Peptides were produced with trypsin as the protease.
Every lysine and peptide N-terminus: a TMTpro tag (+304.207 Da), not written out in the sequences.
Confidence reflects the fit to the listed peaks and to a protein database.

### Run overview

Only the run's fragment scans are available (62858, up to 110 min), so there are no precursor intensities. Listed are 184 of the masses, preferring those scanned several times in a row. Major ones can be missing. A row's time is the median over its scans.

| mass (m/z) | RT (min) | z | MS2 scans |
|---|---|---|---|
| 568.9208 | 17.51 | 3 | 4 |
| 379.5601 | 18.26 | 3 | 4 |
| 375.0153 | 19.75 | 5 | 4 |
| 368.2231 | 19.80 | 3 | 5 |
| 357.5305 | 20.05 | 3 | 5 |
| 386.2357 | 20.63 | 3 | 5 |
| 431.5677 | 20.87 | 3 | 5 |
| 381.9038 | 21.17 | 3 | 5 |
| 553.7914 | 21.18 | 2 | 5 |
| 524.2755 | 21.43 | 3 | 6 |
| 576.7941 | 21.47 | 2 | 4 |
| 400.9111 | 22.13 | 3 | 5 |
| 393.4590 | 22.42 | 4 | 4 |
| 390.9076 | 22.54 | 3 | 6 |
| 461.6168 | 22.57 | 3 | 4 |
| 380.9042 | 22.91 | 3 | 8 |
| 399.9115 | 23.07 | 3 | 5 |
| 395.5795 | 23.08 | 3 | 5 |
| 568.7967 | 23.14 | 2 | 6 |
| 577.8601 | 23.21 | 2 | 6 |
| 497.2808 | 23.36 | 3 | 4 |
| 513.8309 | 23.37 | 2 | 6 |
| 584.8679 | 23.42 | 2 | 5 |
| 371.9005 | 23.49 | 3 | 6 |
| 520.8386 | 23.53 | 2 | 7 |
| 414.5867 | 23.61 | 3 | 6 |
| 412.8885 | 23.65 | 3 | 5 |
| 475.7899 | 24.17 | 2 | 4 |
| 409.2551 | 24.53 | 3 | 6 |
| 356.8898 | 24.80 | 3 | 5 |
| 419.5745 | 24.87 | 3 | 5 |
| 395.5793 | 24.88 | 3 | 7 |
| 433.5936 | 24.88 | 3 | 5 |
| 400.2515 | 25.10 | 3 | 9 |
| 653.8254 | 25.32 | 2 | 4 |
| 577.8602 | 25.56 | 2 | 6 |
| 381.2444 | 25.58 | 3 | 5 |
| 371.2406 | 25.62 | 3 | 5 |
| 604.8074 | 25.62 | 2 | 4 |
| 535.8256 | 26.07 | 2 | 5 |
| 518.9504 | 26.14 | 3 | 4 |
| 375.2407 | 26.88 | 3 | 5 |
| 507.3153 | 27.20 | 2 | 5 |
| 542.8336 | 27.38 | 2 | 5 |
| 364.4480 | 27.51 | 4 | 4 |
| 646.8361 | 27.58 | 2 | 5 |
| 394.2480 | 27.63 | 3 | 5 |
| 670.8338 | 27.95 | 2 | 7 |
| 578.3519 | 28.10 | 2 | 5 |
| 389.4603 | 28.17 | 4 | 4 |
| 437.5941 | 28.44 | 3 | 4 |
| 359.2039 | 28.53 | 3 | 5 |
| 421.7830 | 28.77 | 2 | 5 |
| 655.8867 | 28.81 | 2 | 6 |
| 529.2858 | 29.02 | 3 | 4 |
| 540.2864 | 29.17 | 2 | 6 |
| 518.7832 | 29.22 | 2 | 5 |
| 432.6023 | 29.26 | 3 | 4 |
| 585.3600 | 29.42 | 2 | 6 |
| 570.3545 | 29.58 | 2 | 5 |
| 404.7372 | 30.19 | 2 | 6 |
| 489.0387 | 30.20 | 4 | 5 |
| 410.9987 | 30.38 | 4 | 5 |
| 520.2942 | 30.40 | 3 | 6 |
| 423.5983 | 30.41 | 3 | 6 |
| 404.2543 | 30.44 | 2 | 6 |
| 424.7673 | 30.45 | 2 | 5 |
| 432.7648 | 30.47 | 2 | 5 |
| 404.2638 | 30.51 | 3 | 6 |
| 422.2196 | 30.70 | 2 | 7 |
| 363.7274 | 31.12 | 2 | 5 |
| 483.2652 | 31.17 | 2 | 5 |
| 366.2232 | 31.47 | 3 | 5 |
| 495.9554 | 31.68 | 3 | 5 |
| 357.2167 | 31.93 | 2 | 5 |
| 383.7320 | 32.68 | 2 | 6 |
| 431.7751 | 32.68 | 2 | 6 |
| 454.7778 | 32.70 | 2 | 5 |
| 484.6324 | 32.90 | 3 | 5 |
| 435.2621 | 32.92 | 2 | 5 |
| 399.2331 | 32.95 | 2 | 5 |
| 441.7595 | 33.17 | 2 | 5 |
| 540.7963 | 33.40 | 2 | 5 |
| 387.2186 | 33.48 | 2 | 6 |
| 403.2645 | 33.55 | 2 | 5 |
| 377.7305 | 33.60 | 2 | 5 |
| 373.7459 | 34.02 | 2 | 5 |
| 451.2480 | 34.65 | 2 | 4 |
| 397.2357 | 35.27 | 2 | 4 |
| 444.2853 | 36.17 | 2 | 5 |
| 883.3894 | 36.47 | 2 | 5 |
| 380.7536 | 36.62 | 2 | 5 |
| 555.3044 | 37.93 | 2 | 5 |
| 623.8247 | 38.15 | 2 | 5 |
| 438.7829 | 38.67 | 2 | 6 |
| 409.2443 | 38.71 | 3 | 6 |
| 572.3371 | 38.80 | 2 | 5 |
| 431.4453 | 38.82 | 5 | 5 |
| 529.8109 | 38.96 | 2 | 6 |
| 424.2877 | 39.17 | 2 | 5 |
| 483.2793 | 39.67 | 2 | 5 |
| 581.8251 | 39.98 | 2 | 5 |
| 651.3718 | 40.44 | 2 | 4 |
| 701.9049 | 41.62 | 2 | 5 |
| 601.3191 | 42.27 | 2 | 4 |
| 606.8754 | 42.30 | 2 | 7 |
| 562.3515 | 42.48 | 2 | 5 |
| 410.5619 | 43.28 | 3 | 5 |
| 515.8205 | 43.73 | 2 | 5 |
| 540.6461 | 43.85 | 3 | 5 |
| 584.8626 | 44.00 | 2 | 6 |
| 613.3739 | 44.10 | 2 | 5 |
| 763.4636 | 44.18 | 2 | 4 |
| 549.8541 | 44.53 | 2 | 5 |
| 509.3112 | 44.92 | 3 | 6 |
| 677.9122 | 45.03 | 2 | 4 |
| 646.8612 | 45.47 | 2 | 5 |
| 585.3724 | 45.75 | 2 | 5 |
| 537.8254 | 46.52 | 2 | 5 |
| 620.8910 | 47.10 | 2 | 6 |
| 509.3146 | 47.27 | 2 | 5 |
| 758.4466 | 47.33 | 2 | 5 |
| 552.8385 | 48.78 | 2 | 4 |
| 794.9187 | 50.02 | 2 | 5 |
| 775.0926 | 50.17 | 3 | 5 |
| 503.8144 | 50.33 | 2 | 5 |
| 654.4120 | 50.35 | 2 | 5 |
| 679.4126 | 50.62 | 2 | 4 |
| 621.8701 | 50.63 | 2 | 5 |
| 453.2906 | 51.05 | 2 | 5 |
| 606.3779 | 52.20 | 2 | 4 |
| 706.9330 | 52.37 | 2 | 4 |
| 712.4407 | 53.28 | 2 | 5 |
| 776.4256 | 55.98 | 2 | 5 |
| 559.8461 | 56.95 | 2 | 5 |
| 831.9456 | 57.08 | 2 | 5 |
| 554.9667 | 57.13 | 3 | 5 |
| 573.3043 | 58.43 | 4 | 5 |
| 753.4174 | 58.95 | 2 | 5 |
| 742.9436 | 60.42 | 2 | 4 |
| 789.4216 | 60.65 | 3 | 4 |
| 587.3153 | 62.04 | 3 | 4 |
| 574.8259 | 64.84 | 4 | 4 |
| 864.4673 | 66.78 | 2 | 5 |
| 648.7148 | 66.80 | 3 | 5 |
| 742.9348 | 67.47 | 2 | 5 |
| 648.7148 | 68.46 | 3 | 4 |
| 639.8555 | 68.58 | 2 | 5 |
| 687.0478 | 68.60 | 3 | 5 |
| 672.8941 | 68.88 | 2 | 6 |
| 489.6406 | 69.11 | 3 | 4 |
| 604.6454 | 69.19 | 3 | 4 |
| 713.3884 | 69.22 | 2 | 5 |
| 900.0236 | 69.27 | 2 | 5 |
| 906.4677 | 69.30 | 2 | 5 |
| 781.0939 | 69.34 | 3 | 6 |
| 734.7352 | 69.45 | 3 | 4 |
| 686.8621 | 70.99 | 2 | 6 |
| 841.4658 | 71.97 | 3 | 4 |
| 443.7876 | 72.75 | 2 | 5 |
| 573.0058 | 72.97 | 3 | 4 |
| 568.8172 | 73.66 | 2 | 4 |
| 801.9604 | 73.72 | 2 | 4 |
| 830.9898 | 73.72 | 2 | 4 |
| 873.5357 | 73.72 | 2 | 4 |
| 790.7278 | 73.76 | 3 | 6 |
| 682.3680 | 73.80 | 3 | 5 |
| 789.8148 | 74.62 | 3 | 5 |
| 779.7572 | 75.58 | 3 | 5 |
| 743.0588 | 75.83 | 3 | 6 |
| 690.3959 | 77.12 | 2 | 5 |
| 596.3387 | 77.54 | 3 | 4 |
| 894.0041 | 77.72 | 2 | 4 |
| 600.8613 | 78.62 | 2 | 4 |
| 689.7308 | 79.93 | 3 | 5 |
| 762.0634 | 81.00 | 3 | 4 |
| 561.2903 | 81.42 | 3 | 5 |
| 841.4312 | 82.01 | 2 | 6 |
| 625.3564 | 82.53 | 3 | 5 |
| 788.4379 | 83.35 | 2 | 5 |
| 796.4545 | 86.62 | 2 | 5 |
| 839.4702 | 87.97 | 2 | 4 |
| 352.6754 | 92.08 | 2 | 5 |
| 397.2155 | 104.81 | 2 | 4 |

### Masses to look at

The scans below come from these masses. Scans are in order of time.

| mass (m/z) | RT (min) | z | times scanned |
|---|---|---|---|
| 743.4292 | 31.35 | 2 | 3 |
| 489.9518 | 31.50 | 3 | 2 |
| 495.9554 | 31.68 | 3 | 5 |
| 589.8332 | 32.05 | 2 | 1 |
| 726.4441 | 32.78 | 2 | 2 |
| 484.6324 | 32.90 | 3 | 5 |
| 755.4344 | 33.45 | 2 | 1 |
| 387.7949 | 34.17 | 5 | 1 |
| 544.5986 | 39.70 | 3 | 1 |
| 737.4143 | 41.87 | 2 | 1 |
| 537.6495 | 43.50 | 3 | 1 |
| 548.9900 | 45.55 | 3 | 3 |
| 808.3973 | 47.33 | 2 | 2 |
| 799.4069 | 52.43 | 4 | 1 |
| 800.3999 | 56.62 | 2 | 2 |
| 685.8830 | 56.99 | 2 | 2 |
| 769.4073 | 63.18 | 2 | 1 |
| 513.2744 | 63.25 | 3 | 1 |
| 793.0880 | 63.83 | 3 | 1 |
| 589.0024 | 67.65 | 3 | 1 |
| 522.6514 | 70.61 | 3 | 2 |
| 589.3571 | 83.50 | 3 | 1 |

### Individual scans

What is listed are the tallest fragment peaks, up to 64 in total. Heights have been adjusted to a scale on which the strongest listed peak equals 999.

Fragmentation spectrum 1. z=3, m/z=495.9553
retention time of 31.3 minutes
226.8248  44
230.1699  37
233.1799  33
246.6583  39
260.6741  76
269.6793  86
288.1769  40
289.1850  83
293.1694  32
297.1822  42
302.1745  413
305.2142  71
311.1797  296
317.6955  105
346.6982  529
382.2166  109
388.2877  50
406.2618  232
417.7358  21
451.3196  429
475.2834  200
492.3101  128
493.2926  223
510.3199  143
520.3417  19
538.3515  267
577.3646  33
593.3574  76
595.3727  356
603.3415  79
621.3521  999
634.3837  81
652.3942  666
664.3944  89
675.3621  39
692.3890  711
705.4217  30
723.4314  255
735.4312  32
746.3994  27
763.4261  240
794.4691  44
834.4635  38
What it could be:
* TSQAAAGGSK	near certain, 99%
Identified fragments: 260.6741 is y2-H2O++ | 269.6793 is y2++ | 289.1850 is y3-H2O++ | 305.2142 is whole tag | 317.6955 is y4-H2O++ | 406.2618 is b1+ | 451.3196 is y1+ | 475.2834 is b2-H2O+ | 493.2926 is b2+ | 520.3417 is y2-H2O+ | 538.3515 is y2+ | 577.3646 is y3-H2O+ | 593.3574 is a3+ | 595.3727 is y3+ | 603.3415 is b3-H2O+ | 621.3521 is b3+ | 634.3837 is y4-H2O+ | 652.3942 is y4+ | 664.3944 is a4+ | 675.3621 is b4-NH3+ | 692.3890 is b4+ | 705.4217 is y5-H2O+ | 723.4314 is y5+ | 735.4312 is a5+ | 746.3994 is b5-NH3+ | 763.4261 is b5+ | 794.4691 is y6+ | 834.4635 is b6+

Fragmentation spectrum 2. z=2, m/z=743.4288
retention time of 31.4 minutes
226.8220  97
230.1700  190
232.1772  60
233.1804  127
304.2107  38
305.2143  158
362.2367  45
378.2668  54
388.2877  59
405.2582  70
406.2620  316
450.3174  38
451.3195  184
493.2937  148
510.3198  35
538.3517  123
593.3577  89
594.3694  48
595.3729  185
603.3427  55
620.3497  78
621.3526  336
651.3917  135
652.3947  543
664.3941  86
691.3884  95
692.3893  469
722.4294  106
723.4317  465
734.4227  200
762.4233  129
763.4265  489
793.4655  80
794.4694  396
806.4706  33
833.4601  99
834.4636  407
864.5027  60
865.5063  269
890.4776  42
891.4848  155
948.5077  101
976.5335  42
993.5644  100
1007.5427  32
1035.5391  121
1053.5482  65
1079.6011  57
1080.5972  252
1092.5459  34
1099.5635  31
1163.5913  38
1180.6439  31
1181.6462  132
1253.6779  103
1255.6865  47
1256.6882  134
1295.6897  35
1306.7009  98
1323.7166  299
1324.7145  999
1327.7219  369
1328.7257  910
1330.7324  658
The same neutral mass as scan 1, in a different charge state and at about the same time. The peaks in common include that scan's b5+, b6+, y1+, y2+, y3+, y4+, y5+ and y6+.
What it could be:
* TSQAAAGGSK	near certain, 99%
Identified fragments: 305.2143 is whole tag | 378.2668 is a1+ | 406.2620 is b1+ | 451.3195 is y1+ | 493.2937 is b2+ | 538.3517 is y2+ | 593.3577 is a3+ | 595.3729 is y3+ | 603.3427 is b3-H2O+ | 621.3526 is b3+ | 652.3947 is y4+ | 664.3941 is a4+ | 692.3893 is b4+ | 723.4317 is y5+ | 734.4227 is p-H2O++ | 763.4265 is b5+ | 794.4694 is y6+ | 806.4706 is a6+ | 834.4636 is b6+ | 865.5063 is y7+ | 891.4848 is b7+ | 948.5077 is b8+ | 976.5335 is y8-NH3+ | 993.5644 is y8+ | 1007.5427 is a9+ | 1035.5391 is b9+ | 1080.5972 is y9+

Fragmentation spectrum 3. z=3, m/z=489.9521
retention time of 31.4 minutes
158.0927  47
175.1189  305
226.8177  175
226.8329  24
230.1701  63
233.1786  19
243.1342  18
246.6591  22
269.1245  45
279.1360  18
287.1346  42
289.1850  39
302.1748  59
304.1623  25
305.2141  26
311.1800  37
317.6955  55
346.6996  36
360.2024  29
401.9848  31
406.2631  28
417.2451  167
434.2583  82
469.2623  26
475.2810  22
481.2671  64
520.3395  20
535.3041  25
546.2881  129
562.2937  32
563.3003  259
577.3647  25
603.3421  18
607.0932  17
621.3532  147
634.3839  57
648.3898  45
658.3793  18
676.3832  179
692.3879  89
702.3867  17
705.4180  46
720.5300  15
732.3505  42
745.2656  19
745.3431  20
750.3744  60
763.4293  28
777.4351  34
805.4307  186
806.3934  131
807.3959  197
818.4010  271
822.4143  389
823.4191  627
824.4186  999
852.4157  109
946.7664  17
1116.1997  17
What it could be:
* TSQAAAGGS[-18.0106]K	toss-up, 40%
* something unlisted	toss-up, 60%
Identified fragments: 289.1850 is y3++ | 305.2141 is whole tag | 317.6955 is y4++ | 406.2631 is b1+ | 475.2810 is b2-H2O+ | 520.3395 is y2+ | 577.3647 is y3+ | 603.3421 is b3-H2O+ | 621.3532 is b3+ | 634.3839 is y4+ | 692.3879 is b4+ | 705.4180 is y5+ | 763.4293 is b5+

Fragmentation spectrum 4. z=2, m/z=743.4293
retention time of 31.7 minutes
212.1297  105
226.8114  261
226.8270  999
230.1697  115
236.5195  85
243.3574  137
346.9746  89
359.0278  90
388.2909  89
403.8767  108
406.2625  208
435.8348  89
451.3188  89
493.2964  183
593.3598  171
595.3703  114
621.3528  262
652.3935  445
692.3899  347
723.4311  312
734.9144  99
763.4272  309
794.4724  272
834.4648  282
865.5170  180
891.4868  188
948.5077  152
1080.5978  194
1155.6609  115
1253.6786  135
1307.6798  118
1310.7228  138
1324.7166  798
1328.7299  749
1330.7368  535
The same neutral mass as scan 1, at another charge and at about the same time. The peaks in common include scan 1's b4+, b5+, b6+, y1+, y3+, y4+, y5+ and y6+.
What it could be:
* TSQAAAGGSK	near certain, 99%
Identified fragments: 406.2625 is b1+ | 451.3188 is y1+ | 493.2964 is b2+ | 593.3598 is a3+ | 595.3703 is y3+ | 621.3528 is b3+ | 652.3935 is y4+ | 692.3899 is b4+ | 723.4311 is y5+ | 734.9144 is p-NH3++ | 763.4272 is b5+ | 794.4724 is y6+ | 834.4648 is b6+ | 891.4868 is b7+ | 948.5077 is b8+ | 1080.5978 is y9+

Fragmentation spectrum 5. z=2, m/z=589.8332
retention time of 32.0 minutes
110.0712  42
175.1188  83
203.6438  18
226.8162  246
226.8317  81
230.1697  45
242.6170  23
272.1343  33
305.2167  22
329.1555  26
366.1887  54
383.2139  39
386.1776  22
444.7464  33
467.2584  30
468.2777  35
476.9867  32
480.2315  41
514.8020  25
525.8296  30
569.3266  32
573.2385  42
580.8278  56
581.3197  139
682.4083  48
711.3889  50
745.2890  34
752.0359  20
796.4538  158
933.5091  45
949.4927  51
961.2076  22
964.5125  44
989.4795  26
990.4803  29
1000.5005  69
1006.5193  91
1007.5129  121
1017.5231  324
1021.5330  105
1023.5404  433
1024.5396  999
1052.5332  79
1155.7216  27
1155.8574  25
What it could be:
* YTINHAR	near certain, 99%
Identified fragments: 110.0712 is immonium H | 175.1188 is y1+ | 305.2167 is whole tag | 366.1887 is y3-NH3+ | 383.2139 is y3+ | 467.2584 is b5++ | 468.2777 is b1+ | 480.2315 is y4-NH3+ | 569.3266 is b2+ | 580.8278 is p-H2O++ | 581.3197 is p-NH3++ | 682.4083 is b3+ | 711.3889 is y6+ | 796.4538 is b4+ | 933.5091 is b5+

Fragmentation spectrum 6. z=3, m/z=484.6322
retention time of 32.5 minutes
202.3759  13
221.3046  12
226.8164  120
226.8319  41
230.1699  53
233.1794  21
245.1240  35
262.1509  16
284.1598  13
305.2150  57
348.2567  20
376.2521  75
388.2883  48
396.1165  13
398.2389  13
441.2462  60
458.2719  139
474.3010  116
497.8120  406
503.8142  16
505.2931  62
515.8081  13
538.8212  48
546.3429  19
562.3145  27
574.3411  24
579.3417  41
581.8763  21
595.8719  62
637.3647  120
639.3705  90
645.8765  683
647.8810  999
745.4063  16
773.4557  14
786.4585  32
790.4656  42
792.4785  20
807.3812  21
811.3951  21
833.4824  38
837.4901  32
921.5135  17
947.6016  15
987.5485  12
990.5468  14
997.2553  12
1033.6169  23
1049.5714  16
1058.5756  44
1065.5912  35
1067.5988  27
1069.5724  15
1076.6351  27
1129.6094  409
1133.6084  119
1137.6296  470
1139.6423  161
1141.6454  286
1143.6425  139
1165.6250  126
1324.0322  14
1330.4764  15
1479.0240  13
What it could be:
* AEGKPVSR	near certain, 99%
Identified fragments: 245.1240 is y2-NH3+ | 262.1509 is y2+ | 305.2150 is whole tag | 348.2567 is a1+ | 376.2521 is b1+ | 441.2462 is y4-NH3+ | 458.2719 is y4+ | 474.3010 is y6++ | 497.8120 is b4++ | 505.2931 is b2+ | 538.8212 is y7++ | 546.3429 is b5++ | 562.3145 is b3+ | 595.8719 is b6++ | 947.6016 is y6+ | 1076.6351 is y7+

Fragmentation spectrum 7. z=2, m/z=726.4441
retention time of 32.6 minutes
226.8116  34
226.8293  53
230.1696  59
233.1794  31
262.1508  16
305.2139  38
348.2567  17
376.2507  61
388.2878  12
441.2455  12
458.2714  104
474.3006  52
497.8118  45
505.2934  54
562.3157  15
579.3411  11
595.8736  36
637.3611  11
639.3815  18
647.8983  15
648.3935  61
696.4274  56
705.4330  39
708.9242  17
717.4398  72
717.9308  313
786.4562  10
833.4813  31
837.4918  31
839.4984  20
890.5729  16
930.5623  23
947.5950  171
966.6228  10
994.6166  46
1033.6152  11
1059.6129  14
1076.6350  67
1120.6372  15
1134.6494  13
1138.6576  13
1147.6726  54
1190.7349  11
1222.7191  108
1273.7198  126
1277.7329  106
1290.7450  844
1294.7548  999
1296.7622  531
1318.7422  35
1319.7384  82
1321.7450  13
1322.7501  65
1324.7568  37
The same neutral mass as scan 6, at another charge and at about the same time. Recurring here: scan 6's b3+, b4++, b6++, y2+, y4+, y6+, y6++ and y7+.
What it could be:
* AEGKPVSR	near certain, 99%
Identified fragments: 262.1508 is y2+ | 305.2139 is whole tag | 348.2567 is a1+ | 376.2507 is b1+ | 441.2455 is y4-NH3+ | 458.2714 is y4+ | 474.3006 is y6++ | 497.8118 is b4++ | 505.2934 is b2+ | 562.3157 is b3+ | 595.8736 is b6++ | 717.4398 is p-H2O++ | 717.9308 is p-NH3++ | 890.5729 is y5+ | 930.5623 is y6-NH3+ | 947.5950 is y6+ | 966.6228 is a4+ | 994.6166 is b4+ | 1059.6129 is y7-NH3+ | 1076.6350 is y7+ | 1190.7349 is b6+

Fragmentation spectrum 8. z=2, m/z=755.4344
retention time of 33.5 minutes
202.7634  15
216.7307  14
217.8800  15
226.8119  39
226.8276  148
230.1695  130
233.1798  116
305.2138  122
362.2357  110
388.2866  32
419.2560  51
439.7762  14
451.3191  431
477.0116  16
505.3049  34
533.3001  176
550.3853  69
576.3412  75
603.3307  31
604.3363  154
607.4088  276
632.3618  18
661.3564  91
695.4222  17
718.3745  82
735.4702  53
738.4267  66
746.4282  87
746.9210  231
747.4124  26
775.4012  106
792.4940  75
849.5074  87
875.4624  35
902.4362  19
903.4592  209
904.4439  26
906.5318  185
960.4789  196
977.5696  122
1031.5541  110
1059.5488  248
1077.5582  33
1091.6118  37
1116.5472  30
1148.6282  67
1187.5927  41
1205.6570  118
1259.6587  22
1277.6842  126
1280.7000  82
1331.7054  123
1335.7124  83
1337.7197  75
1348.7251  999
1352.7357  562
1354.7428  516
What it could be:
* GGNAGGGQGVK	near certain, 99%
Identified fragments: 305.2138 is whole tag | 362.2357 is b1+ | 419.2560 is b2+ | 451.3191 is y1+ | 505.3049 is a3+ | 533.3001 is b3+ | 550.3853 is y2+ | 576.3412 is a4+ | 604.3363 is b4+ | 607.4088 is y3+ | 661.3564 is b5+ | 718.3745 is b6+ | 735.4702 is y4+ | 746.4282 is p-H2O++ | 746.9210 is p-NH3++ | 775.4012 is b7+ | 792.4940 is y5+ | 849.5074 is y6+ | 875.4624 is a8+ | 903.4592 is b8+ | 906.5318 is y7+ | 960.4789 is b9+ | 977.5696 is y8+ | 1031.5541 is a10+ | 1059.5488 is b10+ | 1091.6118 is y9+ | 1148.6282 is y10+

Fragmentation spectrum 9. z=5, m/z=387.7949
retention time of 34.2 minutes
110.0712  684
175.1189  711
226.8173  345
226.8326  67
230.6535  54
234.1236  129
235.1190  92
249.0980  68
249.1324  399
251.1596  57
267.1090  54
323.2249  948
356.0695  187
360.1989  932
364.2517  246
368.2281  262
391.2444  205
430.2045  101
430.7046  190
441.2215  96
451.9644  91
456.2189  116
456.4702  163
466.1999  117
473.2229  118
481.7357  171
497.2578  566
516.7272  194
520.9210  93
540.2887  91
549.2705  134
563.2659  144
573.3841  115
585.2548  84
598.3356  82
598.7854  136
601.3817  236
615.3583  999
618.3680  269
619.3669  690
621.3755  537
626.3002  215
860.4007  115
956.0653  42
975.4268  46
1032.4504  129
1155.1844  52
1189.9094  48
What it could be:
* LNFSHGDYAEHGQR	near certain, 98%
Identified fragments: 110.0712 is immonium H | 175.1189 is y1+ | 249.1324 is y4++ | 360.1989 is y3+ | 430.7046 is y7++ | 497.2578 is y4+ | 516.7272 is y9++ | 585.2548 is y10++ | 626.3002 is y5+ | 860.4007 is y7+ | 975.4268 is y8+ | 1032.4504 is y9+

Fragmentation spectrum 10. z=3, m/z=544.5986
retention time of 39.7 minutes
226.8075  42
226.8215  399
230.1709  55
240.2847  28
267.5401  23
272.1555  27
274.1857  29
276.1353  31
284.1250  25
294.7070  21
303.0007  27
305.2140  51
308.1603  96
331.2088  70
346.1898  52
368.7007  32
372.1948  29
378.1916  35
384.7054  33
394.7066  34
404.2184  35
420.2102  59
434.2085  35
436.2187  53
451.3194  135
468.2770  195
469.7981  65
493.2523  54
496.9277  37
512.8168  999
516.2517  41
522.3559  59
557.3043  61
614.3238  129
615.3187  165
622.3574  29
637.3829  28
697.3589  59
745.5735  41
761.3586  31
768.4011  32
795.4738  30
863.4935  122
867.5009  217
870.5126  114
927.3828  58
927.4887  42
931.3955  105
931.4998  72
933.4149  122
What it could be:
* YM[+15.9949]ANAM[+15.9949]GPEGVR	near certain, 99%
Identified fragments: 274.1857 is y2+ | 305.2140 is whole tag | 331.2088 is y3+ | 468.2770 is b1+ | 557.3043 is y5+ | 614.3238 is y6+ | 615.3187 is b2+ | 697.3589 is y7-CH4SO+ | 761.3586 is y7+ | 768.4011 is y8-CH4SO+

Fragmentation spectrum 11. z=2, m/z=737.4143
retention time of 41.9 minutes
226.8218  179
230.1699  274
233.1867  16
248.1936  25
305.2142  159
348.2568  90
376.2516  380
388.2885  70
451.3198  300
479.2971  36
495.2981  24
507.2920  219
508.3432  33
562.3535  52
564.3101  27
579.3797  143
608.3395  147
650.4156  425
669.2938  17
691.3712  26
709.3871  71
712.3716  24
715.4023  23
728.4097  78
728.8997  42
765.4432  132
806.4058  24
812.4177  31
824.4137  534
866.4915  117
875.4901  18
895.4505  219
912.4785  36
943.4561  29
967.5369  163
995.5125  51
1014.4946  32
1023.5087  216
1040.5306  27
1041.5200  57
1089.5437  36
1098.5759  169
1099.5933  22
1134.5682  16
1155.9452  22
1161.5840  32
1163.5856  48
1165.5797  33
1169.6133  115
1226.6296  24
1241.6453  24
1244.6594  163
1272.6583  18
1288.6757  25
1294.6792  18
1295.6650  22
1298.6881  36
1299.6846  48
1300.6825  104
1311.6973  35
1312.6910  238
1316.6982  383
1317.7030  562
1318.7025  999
What it could be:
* AMTTDAQK	near certain, 99%
Identified fragments: 305.2142 is whole tag | 348.2568 is a1+ | 376.2516 is b1+ | 451.3198 is y1+ | 479.2971 is a2+ | 507.2920 is b2+ | 562.3535 is y2-NH3+ | 579.3797 is y2+ | 608.3395 is b3+ | 650.4156 is y3+ | 691.3712 is b4-H2O+ | 709.3871 is b4+ | 728.4097 is p-H2O++ | 728.8997 is p-NH3++ | 765.4432 is y4+ | 806.4058 is b5-H2O+ | 824.4137 is b5+ | 866.4915 is y5+ | 895.4505 is b6+ | 967.5369 is y6+ | 995.5125 is a7+ | 1023.5087 is b7+ | 1098.5759 is y7+

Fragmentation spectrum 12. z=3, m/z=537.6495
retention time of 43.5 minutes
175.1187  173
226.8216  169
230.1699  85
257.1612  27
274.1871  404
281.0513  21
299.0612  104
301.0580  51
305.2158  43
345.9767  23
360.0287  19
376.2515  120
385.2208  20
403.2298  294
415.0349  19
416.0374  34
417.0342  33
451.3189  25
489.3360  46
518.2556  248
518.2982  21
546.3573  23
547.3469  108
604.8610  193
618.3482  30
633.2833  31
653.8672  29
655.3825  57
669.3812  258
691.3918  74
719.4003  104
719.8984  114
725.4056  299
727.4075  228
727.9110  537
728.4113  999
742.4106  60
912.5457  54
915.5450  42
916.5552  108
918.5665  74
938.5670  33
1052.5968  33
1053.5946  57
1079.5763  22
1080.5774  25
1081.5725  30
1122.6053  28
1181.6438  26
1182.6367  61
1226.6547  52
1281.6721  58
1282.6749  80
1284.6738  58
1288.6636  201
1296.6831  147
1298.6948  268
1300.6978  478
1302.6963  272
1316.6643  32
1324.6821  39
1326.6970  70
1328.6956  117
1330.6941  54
What it could be:
* ALGKDDEVR	near certain, 99%
Identified fragments: 175.1187 is y1+ | 257.1612 is y2-NH3+ | 274.1871 is y2+ | 305.2158 is whole tag | 376.2515 is b1+ | 385.2208 is y3-H2O+ | 403.2298 is y3+ | 489.3360 is b2+ | 518.2556 is y4+ | 546.3573 is b3+ | 547.3469 is b5++ | 604.8610 is b6++ | 618.3482 is y8++ | 633.2833 is y5+ | 669.3812 is b7++ | 1122.6053 is y7+

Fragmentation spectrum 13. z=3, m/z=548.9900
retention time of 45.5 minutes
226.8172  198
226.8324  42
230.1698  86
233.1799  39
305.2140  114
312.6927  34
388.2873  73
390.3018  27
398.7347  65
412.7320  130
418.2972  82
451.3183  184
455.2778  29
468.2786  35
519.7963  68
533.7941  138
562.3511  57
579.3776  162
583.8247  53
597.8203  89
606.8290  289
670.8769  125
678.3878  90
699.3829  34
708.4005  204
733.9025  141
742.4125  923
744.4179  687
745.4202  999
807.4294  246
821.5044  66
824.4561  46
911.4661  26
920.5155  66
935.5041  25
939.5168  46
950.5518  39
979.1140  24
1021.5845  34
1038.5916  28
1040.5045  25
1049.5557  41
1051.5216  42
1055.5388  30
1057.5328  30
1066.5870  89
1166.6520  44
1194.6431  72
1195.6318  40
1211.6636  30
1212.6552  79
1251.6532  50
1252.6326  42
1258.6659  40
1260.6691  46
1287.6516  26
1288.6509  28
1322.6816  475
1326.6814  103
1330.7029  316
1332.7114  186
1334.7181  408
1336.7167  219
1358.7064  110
What it could be:
* YRAELEQK	near certain, 99%
Identified fragments: 305.2140 is whole tag | 312.6927 is b2++ | 412.7320 is b4++ | 451.3183 is y1+ | 468.2786 is b1+ | 533.7941 is b6++ | 562.3511 is y2-NH3+ | 579.3776 is y2+ | 597.8203 is b7++ | 678.3878 is b3-NH3+ | 807.4294 is b4-NH3+ | 821.5044 is y4+ | 824.4561 is b4+ | 920.5155 is b5-NH3+ | 950.5518 is y5+ | 1021.5845 is y6+ | 1038.5916 is a6+ | 1049.5557 is b6-NH3+ | 1066.5870 is b6+ | 1166.6520 is a7+ | 1194.6431 is b7+

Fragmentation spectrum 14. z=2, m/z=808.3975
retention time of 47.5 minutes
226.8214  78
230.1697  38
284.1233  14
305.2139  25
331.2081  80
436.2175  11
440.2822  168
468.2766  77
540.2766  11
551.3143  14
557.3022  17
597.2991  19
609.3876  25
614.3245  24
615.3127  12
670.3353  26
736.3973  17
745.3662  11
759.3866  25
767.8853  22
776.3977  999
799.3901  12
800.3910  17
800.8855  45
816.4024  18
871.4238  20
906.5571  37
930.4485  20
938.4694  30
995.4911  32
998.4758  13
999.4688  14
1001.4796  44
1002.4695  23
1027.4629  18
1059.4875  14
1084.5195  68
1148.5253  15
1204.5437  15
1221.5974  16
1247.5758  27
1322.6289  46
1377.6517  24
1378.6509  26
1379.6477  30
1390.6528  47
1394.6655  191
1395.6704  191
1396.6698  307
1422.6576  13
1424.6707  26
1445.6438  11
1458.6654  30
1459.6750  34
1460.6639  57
Relative to scan 10, the neutral mass is about 15.99 Da lighter. Shared peaks include that scan's b1+, b2+, y3+, y5+ and y6+. Shifted by that mass: scan 10's y7+ to 745.3662.
What it could be:
* YM[+15.9949]ANAMGPEGVR	near certain, 99%
Identified fragments: 305.2139 is whole tag | 331.2081 is y3+ | 440.2822 is a1+ | 468.2766 is b1+ | 540.2766 is y5-NH3+ | 551.3143 is b2-CH4SO+ | 557.3022 is y5+ | 597.2991 is b2-H2O+ | 614.3245 is y6+ | 615.3127 is b2+ | 736.3973 is b4-CH4SO+ | 745.3662 is y7+ | 776.3977 is p-CH4SO++ | 799.3901 is p-H2O++ | 800.3910 is b4+ | 816.4024 is y8+ | 871.4238 is b5+ | 930.4485 is y9+ | 938.4694 is b6-CH4SO+ | 995.4911 is b7-CH4SO+ | 1001.4796 is y10+ | 1002.4695 is b6+ | 1059.4875 is b7+ | 1084.5195 is y11-CH4SO+ | 1148.5253 is y11+

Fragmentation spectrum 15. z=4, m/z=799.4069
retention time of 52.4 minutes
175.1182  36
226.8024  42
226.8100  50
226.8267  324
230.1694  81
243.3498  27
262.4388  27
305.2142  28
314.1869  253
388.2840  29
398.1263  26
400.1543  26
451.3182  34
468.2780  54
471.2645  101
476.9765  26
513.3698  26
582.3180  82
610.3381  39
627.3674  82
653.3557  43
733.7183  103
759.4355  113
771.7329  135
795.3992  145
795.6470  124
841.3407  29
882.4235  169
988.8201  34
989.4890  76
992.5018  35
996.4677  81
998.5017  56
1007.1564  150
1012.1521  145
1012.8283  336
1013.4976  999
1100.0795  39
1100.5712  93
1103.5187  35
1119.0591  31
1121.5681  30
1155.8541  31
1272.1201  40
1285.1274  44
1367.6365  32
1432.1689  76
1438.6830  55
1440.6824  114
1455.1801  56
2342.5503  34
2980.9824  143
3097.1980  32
What it could be:
* YNANDNPTKQTAFSQ[+0.9840]YDRPQAR	toss-up, 45%
* YNANDNPTKQ[+0.9840]TAFSQYDRPQAR	long shot, 25%
* something unlisted	long shot, 30%
Identified fragments, taking the likeliest candidate: 175.1182 is y1+ | 305.2142 is whole tag | 314.1869 is y5++ | 468.2780 is b1+ | 471.2645 is y4+ | 582.3180 is b2+ | 610.3381 is y5-NH3+ | 627.3674 is y5+ | 653.3557 is b3+ | 733.7183 is y16+++ | 771.7329 is y17+++ | 882.4235 is b5+ | 992.5018 is y14-NH3++ | 996.4677 is b6+ | 1100.0795 is y16++ | 1103.5187 is y9-H2O+ | 1440.6824 is y12+

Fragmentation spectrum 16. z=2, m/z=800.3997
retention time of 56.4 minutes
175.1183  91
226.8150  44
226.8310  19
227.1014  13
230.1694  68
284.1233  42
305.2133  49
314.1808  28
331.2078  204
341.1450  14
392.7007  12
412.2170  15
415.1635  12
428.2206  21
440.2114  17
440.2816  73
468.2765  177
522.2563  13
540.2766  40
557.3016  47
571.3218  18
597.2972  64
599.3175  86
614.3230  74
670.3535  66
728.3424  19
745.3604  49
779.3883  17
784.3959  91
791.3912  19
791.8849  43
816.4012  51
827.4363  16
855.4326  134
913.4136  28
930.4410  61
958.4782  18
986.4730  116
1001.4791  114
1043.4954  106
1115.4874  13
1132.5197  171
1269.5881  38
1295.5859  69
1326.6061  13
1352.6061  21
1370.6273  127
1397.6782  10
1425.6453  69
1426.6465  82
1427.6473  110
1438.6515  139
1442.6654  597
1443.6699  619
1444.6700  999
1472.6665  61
Relative to scan 14, the neutral mass is about 16.00 Da lighter. Recurring here: that scan's b1+, y3+, y5+, y6+, y7+, y8+, y9+ and y10+. Moved by the same mass: that scan's b2+ to 599.3175, b4+ to 784.3959, b5+ to 855.4326, b6+ to 986.4730, b7+ to 1043.4954.
What it could be:
* YMANAMGPEGVR	near certain, 99%
Identified fragments: 175.1183 is y1+ | 284.1233 is int(GPE) | 305.2133 is whole tag | 314.1808 is y3-NH3+ | 331.2078 is y3+ | 341.1450 is int(GPEG) | 415.1635 is int(MGPE) | 440.2816 is a1+ | 468.2765 is b1+ | 540.2766 is y5-NH3+ | 557.3016 is y5+ | 571.3218 is a2+ | 597.2972 is y6-NH3+ | 599.3175 is b2+ | 614.3230 is y6+ | 670.3535 is b3+ | 728.3424 is y7-NH3+ | 745.3604 is y7+ | 784.3959 is b4+ | 791.3912 is p-H2O++ | 791.8849 is p-NH3++ | 816.4012 is y8+ | 827.4363 is a5+ | 855.4326 is b5+ | 913.4136 is y9-NH3+ | 930.4410 is y9+ | 958.4782 is a6+ | 986.4730 is b6+ | 1001.4791 is y10+ | 1043.4954 is b7+ | 1115.4874 is y11-NH3+ | 1132.5197 is y11+ | 1269.5881 is b9+ | 1326.6061 is b10+

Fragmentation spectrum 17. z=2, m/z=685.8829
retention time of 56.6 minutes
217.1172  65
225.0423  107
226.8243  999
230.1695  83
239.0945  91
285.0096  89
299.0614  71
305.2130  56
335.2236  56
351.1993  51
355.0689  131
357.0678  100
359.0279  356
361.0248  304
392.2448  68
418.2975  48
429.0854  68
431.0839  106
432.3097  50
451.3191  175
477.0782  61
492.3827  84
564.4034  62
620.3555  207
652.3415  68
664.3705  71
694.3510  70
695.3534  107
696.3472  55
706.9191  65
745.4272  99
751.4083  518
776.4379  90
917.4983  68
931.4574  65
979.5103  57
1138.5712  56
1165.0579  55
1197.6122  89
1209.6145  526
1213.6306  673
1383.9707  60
What it could be:
* SIDVGYTVGR	very likely, 90%
Identified fragments: 305.2130 is whole tag | 392.2448 is b1+ | 620.3555 is b3+ | 652.3415 is y6+ | 751.4083 is y7+ | 776.4379 is b5+ | 979.5103 is y9+

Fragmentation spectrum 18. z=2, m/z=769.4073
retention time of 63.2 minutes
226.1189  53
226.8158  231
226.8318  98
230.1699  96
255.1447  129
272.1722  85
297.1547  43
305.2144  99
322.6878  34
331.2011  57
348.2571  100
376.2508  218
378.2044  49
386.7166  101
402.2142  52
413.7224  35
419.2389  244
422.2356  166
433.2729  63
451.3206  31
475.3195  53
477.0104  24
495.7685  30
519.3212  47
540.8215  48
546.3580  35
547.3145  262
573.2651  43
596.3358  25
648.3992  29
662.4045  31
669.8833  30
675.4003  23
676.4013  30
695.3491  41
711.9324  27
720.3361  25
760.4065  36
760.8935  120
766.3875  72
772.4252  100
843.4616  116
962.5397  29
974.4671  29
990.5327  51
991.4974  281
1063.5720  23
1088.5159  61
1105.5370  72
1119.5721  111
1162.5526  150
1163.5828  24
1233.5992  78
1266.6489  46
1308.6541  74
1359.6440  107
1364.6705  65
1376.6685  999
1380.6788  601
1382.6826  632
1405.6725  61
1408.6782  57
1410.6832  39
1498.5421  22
What it could be:
* AGNPQAFEFPR	near certain, 99%
Identified fragments: 255.1447 is y2-NH3+ | 272.1722 is y2+ | 297.1547 is int(PQA) | 305.2144 is whole tag | 348.2571 is a1+ | 376.2508 is b1+ | 402.2142 is y3-NH3+ | 419.2389 is y3+ | 433.2729 is b2+ | 519.3212 is a3+ | 547.3145 is b3+ | 573.2651 is y10-NH3++ | 695.3491 is y5+ | 720.3361 is int(PQAFEF) | 760.4065 is p-H2O++ | 760.8935 is p-NH3++ | 766.3875 is y6+ | 772.4252 is b5+ | 843.4616 is b6+ | 962.5397 is a7+ | 974.4671 is y8-NH3+ | 990.5327 is b7+ | 991.4974 is y8+ | 1088.5159 is y9-NH3+ | 1105.5370 is y9+ | 1119.5721 is b8+ | 1162.5526 is y10+ | 1266.6489 is b9+

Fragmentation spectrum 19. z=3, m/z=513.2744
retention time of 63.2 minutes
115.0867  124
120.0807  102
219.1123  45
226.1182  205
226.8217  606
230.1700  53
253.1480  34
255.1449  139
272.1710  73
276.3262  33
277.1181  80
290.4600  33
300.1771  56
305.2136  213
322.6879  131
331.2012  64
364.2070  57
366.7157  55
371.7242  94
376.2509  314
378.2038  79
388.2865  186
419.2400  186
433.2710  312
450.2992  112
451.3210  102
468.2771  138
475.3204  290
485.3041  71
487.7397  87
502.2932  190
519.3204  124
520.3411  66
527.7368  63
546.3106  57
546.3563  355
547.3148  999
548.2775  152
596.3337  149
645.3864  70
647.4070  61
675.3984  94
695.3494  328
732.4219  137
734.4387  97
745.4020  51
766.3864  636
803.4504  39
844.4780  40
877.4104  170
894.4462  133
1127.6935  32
Same neutral mass as scan 18, in a different charge state and at about the same time. Shared peaks include that scan's b1+, b2+, b3+, y2+, y3+, y5+ and y6+.
What it could be:
* AGNPQAFEFPR	near certain, 99%
Identified fragments: 120.0807 is immonium F | 219.1123 is int(AF) | 226.1182 is int(PQ) | 255.1449 is y2-NH3+ | 272.1710 is y2+ | 277.1181 is int(FE) | 305.2136 is whole tag | 376.2509 is b1+ | 419.2400 is y3+ | 433.2710 is b2+ | 487.7397 is y8-NH3++ | 519.3204 is a3+ | 547.3148 is b3+ | 548.2775 is y4+ | 695.3494 is y5+ | 766.3864 is y6+ | 877.4104 is y7-NH3+ | 894.4462 is y7+

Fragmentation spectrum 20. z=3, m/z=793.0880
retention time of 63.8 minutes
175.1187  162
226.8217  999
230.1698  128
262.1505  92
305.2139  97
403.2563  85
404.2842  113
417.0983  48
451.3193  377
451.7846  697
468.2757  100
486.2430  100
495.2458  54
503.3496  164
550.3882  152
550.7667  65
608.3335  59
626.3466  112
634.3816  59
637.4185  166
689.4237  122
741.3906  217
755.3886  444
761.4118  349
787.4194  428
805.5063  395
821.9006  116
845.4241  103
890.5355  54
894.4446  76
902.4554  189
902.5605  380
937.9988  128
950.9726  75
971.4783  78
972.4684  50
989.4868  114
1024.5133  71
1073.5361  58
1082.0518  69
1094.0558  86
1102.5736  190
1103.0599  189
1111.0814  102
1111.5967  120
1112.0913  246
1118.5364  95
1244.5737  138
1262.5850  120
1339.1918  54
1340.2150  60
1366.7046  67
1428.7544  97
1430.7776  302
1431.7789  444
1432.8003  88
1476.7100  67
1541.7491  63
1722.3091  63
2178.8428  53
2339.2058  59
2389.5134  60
What it could be:
* YGTEFSEGSVNPPASVK	near certain, 99%
Identified fragments: 305.2139 is whole tag | 403.2563 is y5++ | 451.3193 is y1+ | 451.7846 is y6++ | 468.2757 is b1+ | 550.3882 is y2+ | 608.3335 is b3-H2O+ | 626.3466 is b3+ | 637.4185 is y3+ | 755.3886 is b4+ | 787.4194 is p-NH3+++ | 805.5063 is y5+ | 902.4554 is b5+ | 902.5605 is y6+ | 971.4783 is b6-H2O+ | 989.4868 is b6+ | 1118.5364 is b7+ | 1244.5737 is b9-H2O+ | 1262.5850 is b9+

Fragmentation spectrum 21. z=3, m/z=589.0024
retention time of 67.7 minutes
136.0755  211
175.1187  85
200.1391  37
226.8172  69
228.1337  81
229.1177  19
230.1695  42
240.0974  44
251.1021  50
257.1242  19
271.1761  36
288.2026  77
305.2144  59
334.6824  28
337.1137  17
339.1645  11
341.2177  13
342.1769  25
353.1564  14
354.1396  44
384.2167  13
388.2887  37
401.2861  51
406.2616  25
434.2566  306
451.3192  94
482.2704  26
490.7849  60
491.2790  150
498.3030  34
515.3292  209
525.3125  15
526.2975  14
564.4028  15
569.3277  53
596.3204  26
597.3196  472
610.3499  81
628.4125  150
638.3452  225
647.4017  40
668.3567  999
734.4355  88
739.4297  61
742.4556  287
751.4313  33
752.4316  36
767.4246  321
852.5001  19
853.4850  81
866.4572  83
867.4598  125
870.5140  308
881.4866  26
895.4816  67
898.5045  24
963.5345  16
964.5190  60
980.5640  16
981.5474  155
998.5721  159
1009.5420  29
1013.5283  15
What it could be:
* EYAVQQNINILR	near certain, 99%
Identified fragments: 136.0755 is immonium Y | 175.1187 is y1+ | 200.1391 is int(VQ-CO) | 228.1337 is int(VQ) | 257.1242 is int(QQ) | 271.1761 is y2-NH3+ | 288.2026 is y2+ | 305.2144 is whole tag | 341.2177 is int(INI) | 342.1769 is int(NIN) | 401.2861 is y3+ | 406.2616 is a1+ | 434.2566 is b1+ | 491.2790 is y8-NH3++ | 498.3030 is y4-NH3+ | 515.3292 is y4+ | 569.3277 is a2+ | 597.3196 is b2+ | 628.4125 is y5+ | 668.3567 is b3+ | 739.4297 is a4+ | 742.4556 is y6+ | 767.4246 is b4+ | 853.4850 is y7-NH3+ | 870.5140 is y7+ | 895.4816 is b5+ | 981.5474 is y8-NH3+ | 998.5721 is y8+

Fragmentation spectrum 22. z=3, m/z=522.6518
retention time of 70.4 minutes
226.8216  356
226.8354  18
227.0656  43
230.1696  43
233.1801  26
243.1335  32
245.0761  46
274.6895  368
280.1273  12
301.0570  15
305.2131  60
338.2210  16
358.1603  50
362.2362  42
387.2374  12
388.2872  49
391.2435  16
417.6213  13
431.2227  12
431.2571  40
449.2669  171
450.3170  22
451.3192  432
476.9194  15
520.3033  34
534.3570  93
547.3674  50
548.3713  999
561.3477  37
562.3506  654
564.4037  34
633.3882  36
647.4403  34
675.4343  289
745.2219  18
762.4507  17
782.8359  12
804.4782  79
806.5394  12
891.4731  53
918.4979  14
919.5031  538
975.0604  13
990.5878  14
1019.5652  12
What it could be:
* GSLLEDVPK	near certain, 99%
Identified fragments: 227.0656 is int(ED-H2O) | 243.1335 is int(LE) | 245.0761 is int(ED) | 274.6895 is y2++ | 305.2131 is whole tag | 358.1603 is int(LED) | 362.2362 is b1+ | 431.2571 is b2-H2O+ | 449.2669 is b2+ | 451.3192 is y1+ | 534.3570 is a3+ | 548.3713 is y2+ | 562.3506 is b3+ | 647.4403 is y3+ | 675.4343 is b4+ | 804.4782 is b5+ | 919.5031 is b6+

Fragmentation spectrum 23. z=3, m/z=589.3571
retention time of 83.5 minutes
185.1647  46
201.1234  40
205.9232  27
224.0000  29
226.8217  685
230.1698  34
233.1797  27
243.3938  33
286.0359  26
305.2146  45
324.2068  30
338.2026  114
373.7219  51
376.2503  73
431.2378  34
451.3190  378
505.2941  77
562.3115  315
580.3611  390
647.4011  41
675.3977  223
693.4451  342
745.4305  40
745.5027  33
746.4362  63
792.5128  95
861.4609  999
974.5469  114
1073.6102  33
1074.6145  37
What it could be:
* AEGIADIVLEK	near certain, 99%
Identified fragments: 305.2146 is whole tag | 376.2503 is b1+ | 451.3190 is y1+ | 505.2941 is b2+ | 562.3115 is b3+ | 580.3611 is y2+ | 647.4011 is a4+ | 675.3977 is b4+ | 693.4451 is y3+ | 746.4362 is b5+ | 792.5128 is y4+ | 861.4609 is b6+ | 974.5469 is b7+ | 1073.6102 is b8+ | 1074.6145 is b8+ isotope

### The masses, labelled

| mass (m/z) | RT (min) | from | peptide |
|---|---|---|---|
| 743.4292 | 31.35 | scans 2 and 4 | TSQAAAGGSK |
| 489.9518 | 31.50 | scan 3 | TSQAAAGGS[-18.0106]K (only a guess) |
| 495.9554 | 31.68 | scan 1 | TSQAAAGGSK |
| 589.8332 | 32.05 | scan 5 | YTINHAR |
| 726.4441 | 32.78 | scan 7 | AEGKPVSR |
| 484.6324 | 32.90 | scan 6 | AEGKPVSR |
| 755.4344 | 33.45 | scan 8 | GGNAGGGQGVK |
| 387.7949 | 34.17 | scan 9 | LNFSHGDYAEHGQR |
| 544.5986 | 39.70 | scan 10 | YM[+15.9949]ANAM[+15.9949]GPEGVR |
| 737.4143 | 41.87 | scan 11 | AMTTDAQK |
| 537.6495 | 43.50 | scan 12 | ALGKDDEVR |
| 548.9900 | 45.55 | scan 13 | YRAELEQK |
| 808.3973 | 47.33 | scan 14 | YM[+15.9949]ANAMGPEGVR |
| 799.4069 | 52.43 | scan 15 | YNANDNPTKQTAFSQ[+0.9840]YDRPQAR (only a guess) |
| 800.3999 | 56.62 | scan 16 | YMANAMGPEGVR |
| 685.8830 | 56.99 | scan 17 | SIDVGYTVGR |
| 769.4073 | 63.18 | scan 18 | AGNPQAFEFPR |
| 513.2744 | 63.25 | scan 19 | AGNPQAFEFPR |
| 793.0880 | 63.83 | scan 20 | YGTEFSEGSVNPPASVK |
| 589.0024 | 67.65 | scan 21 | EYAVQQNINILR |
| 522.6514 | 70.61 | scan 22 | GSLLEDVPK |
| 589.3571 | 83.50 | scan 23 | AEGIADIVLEK |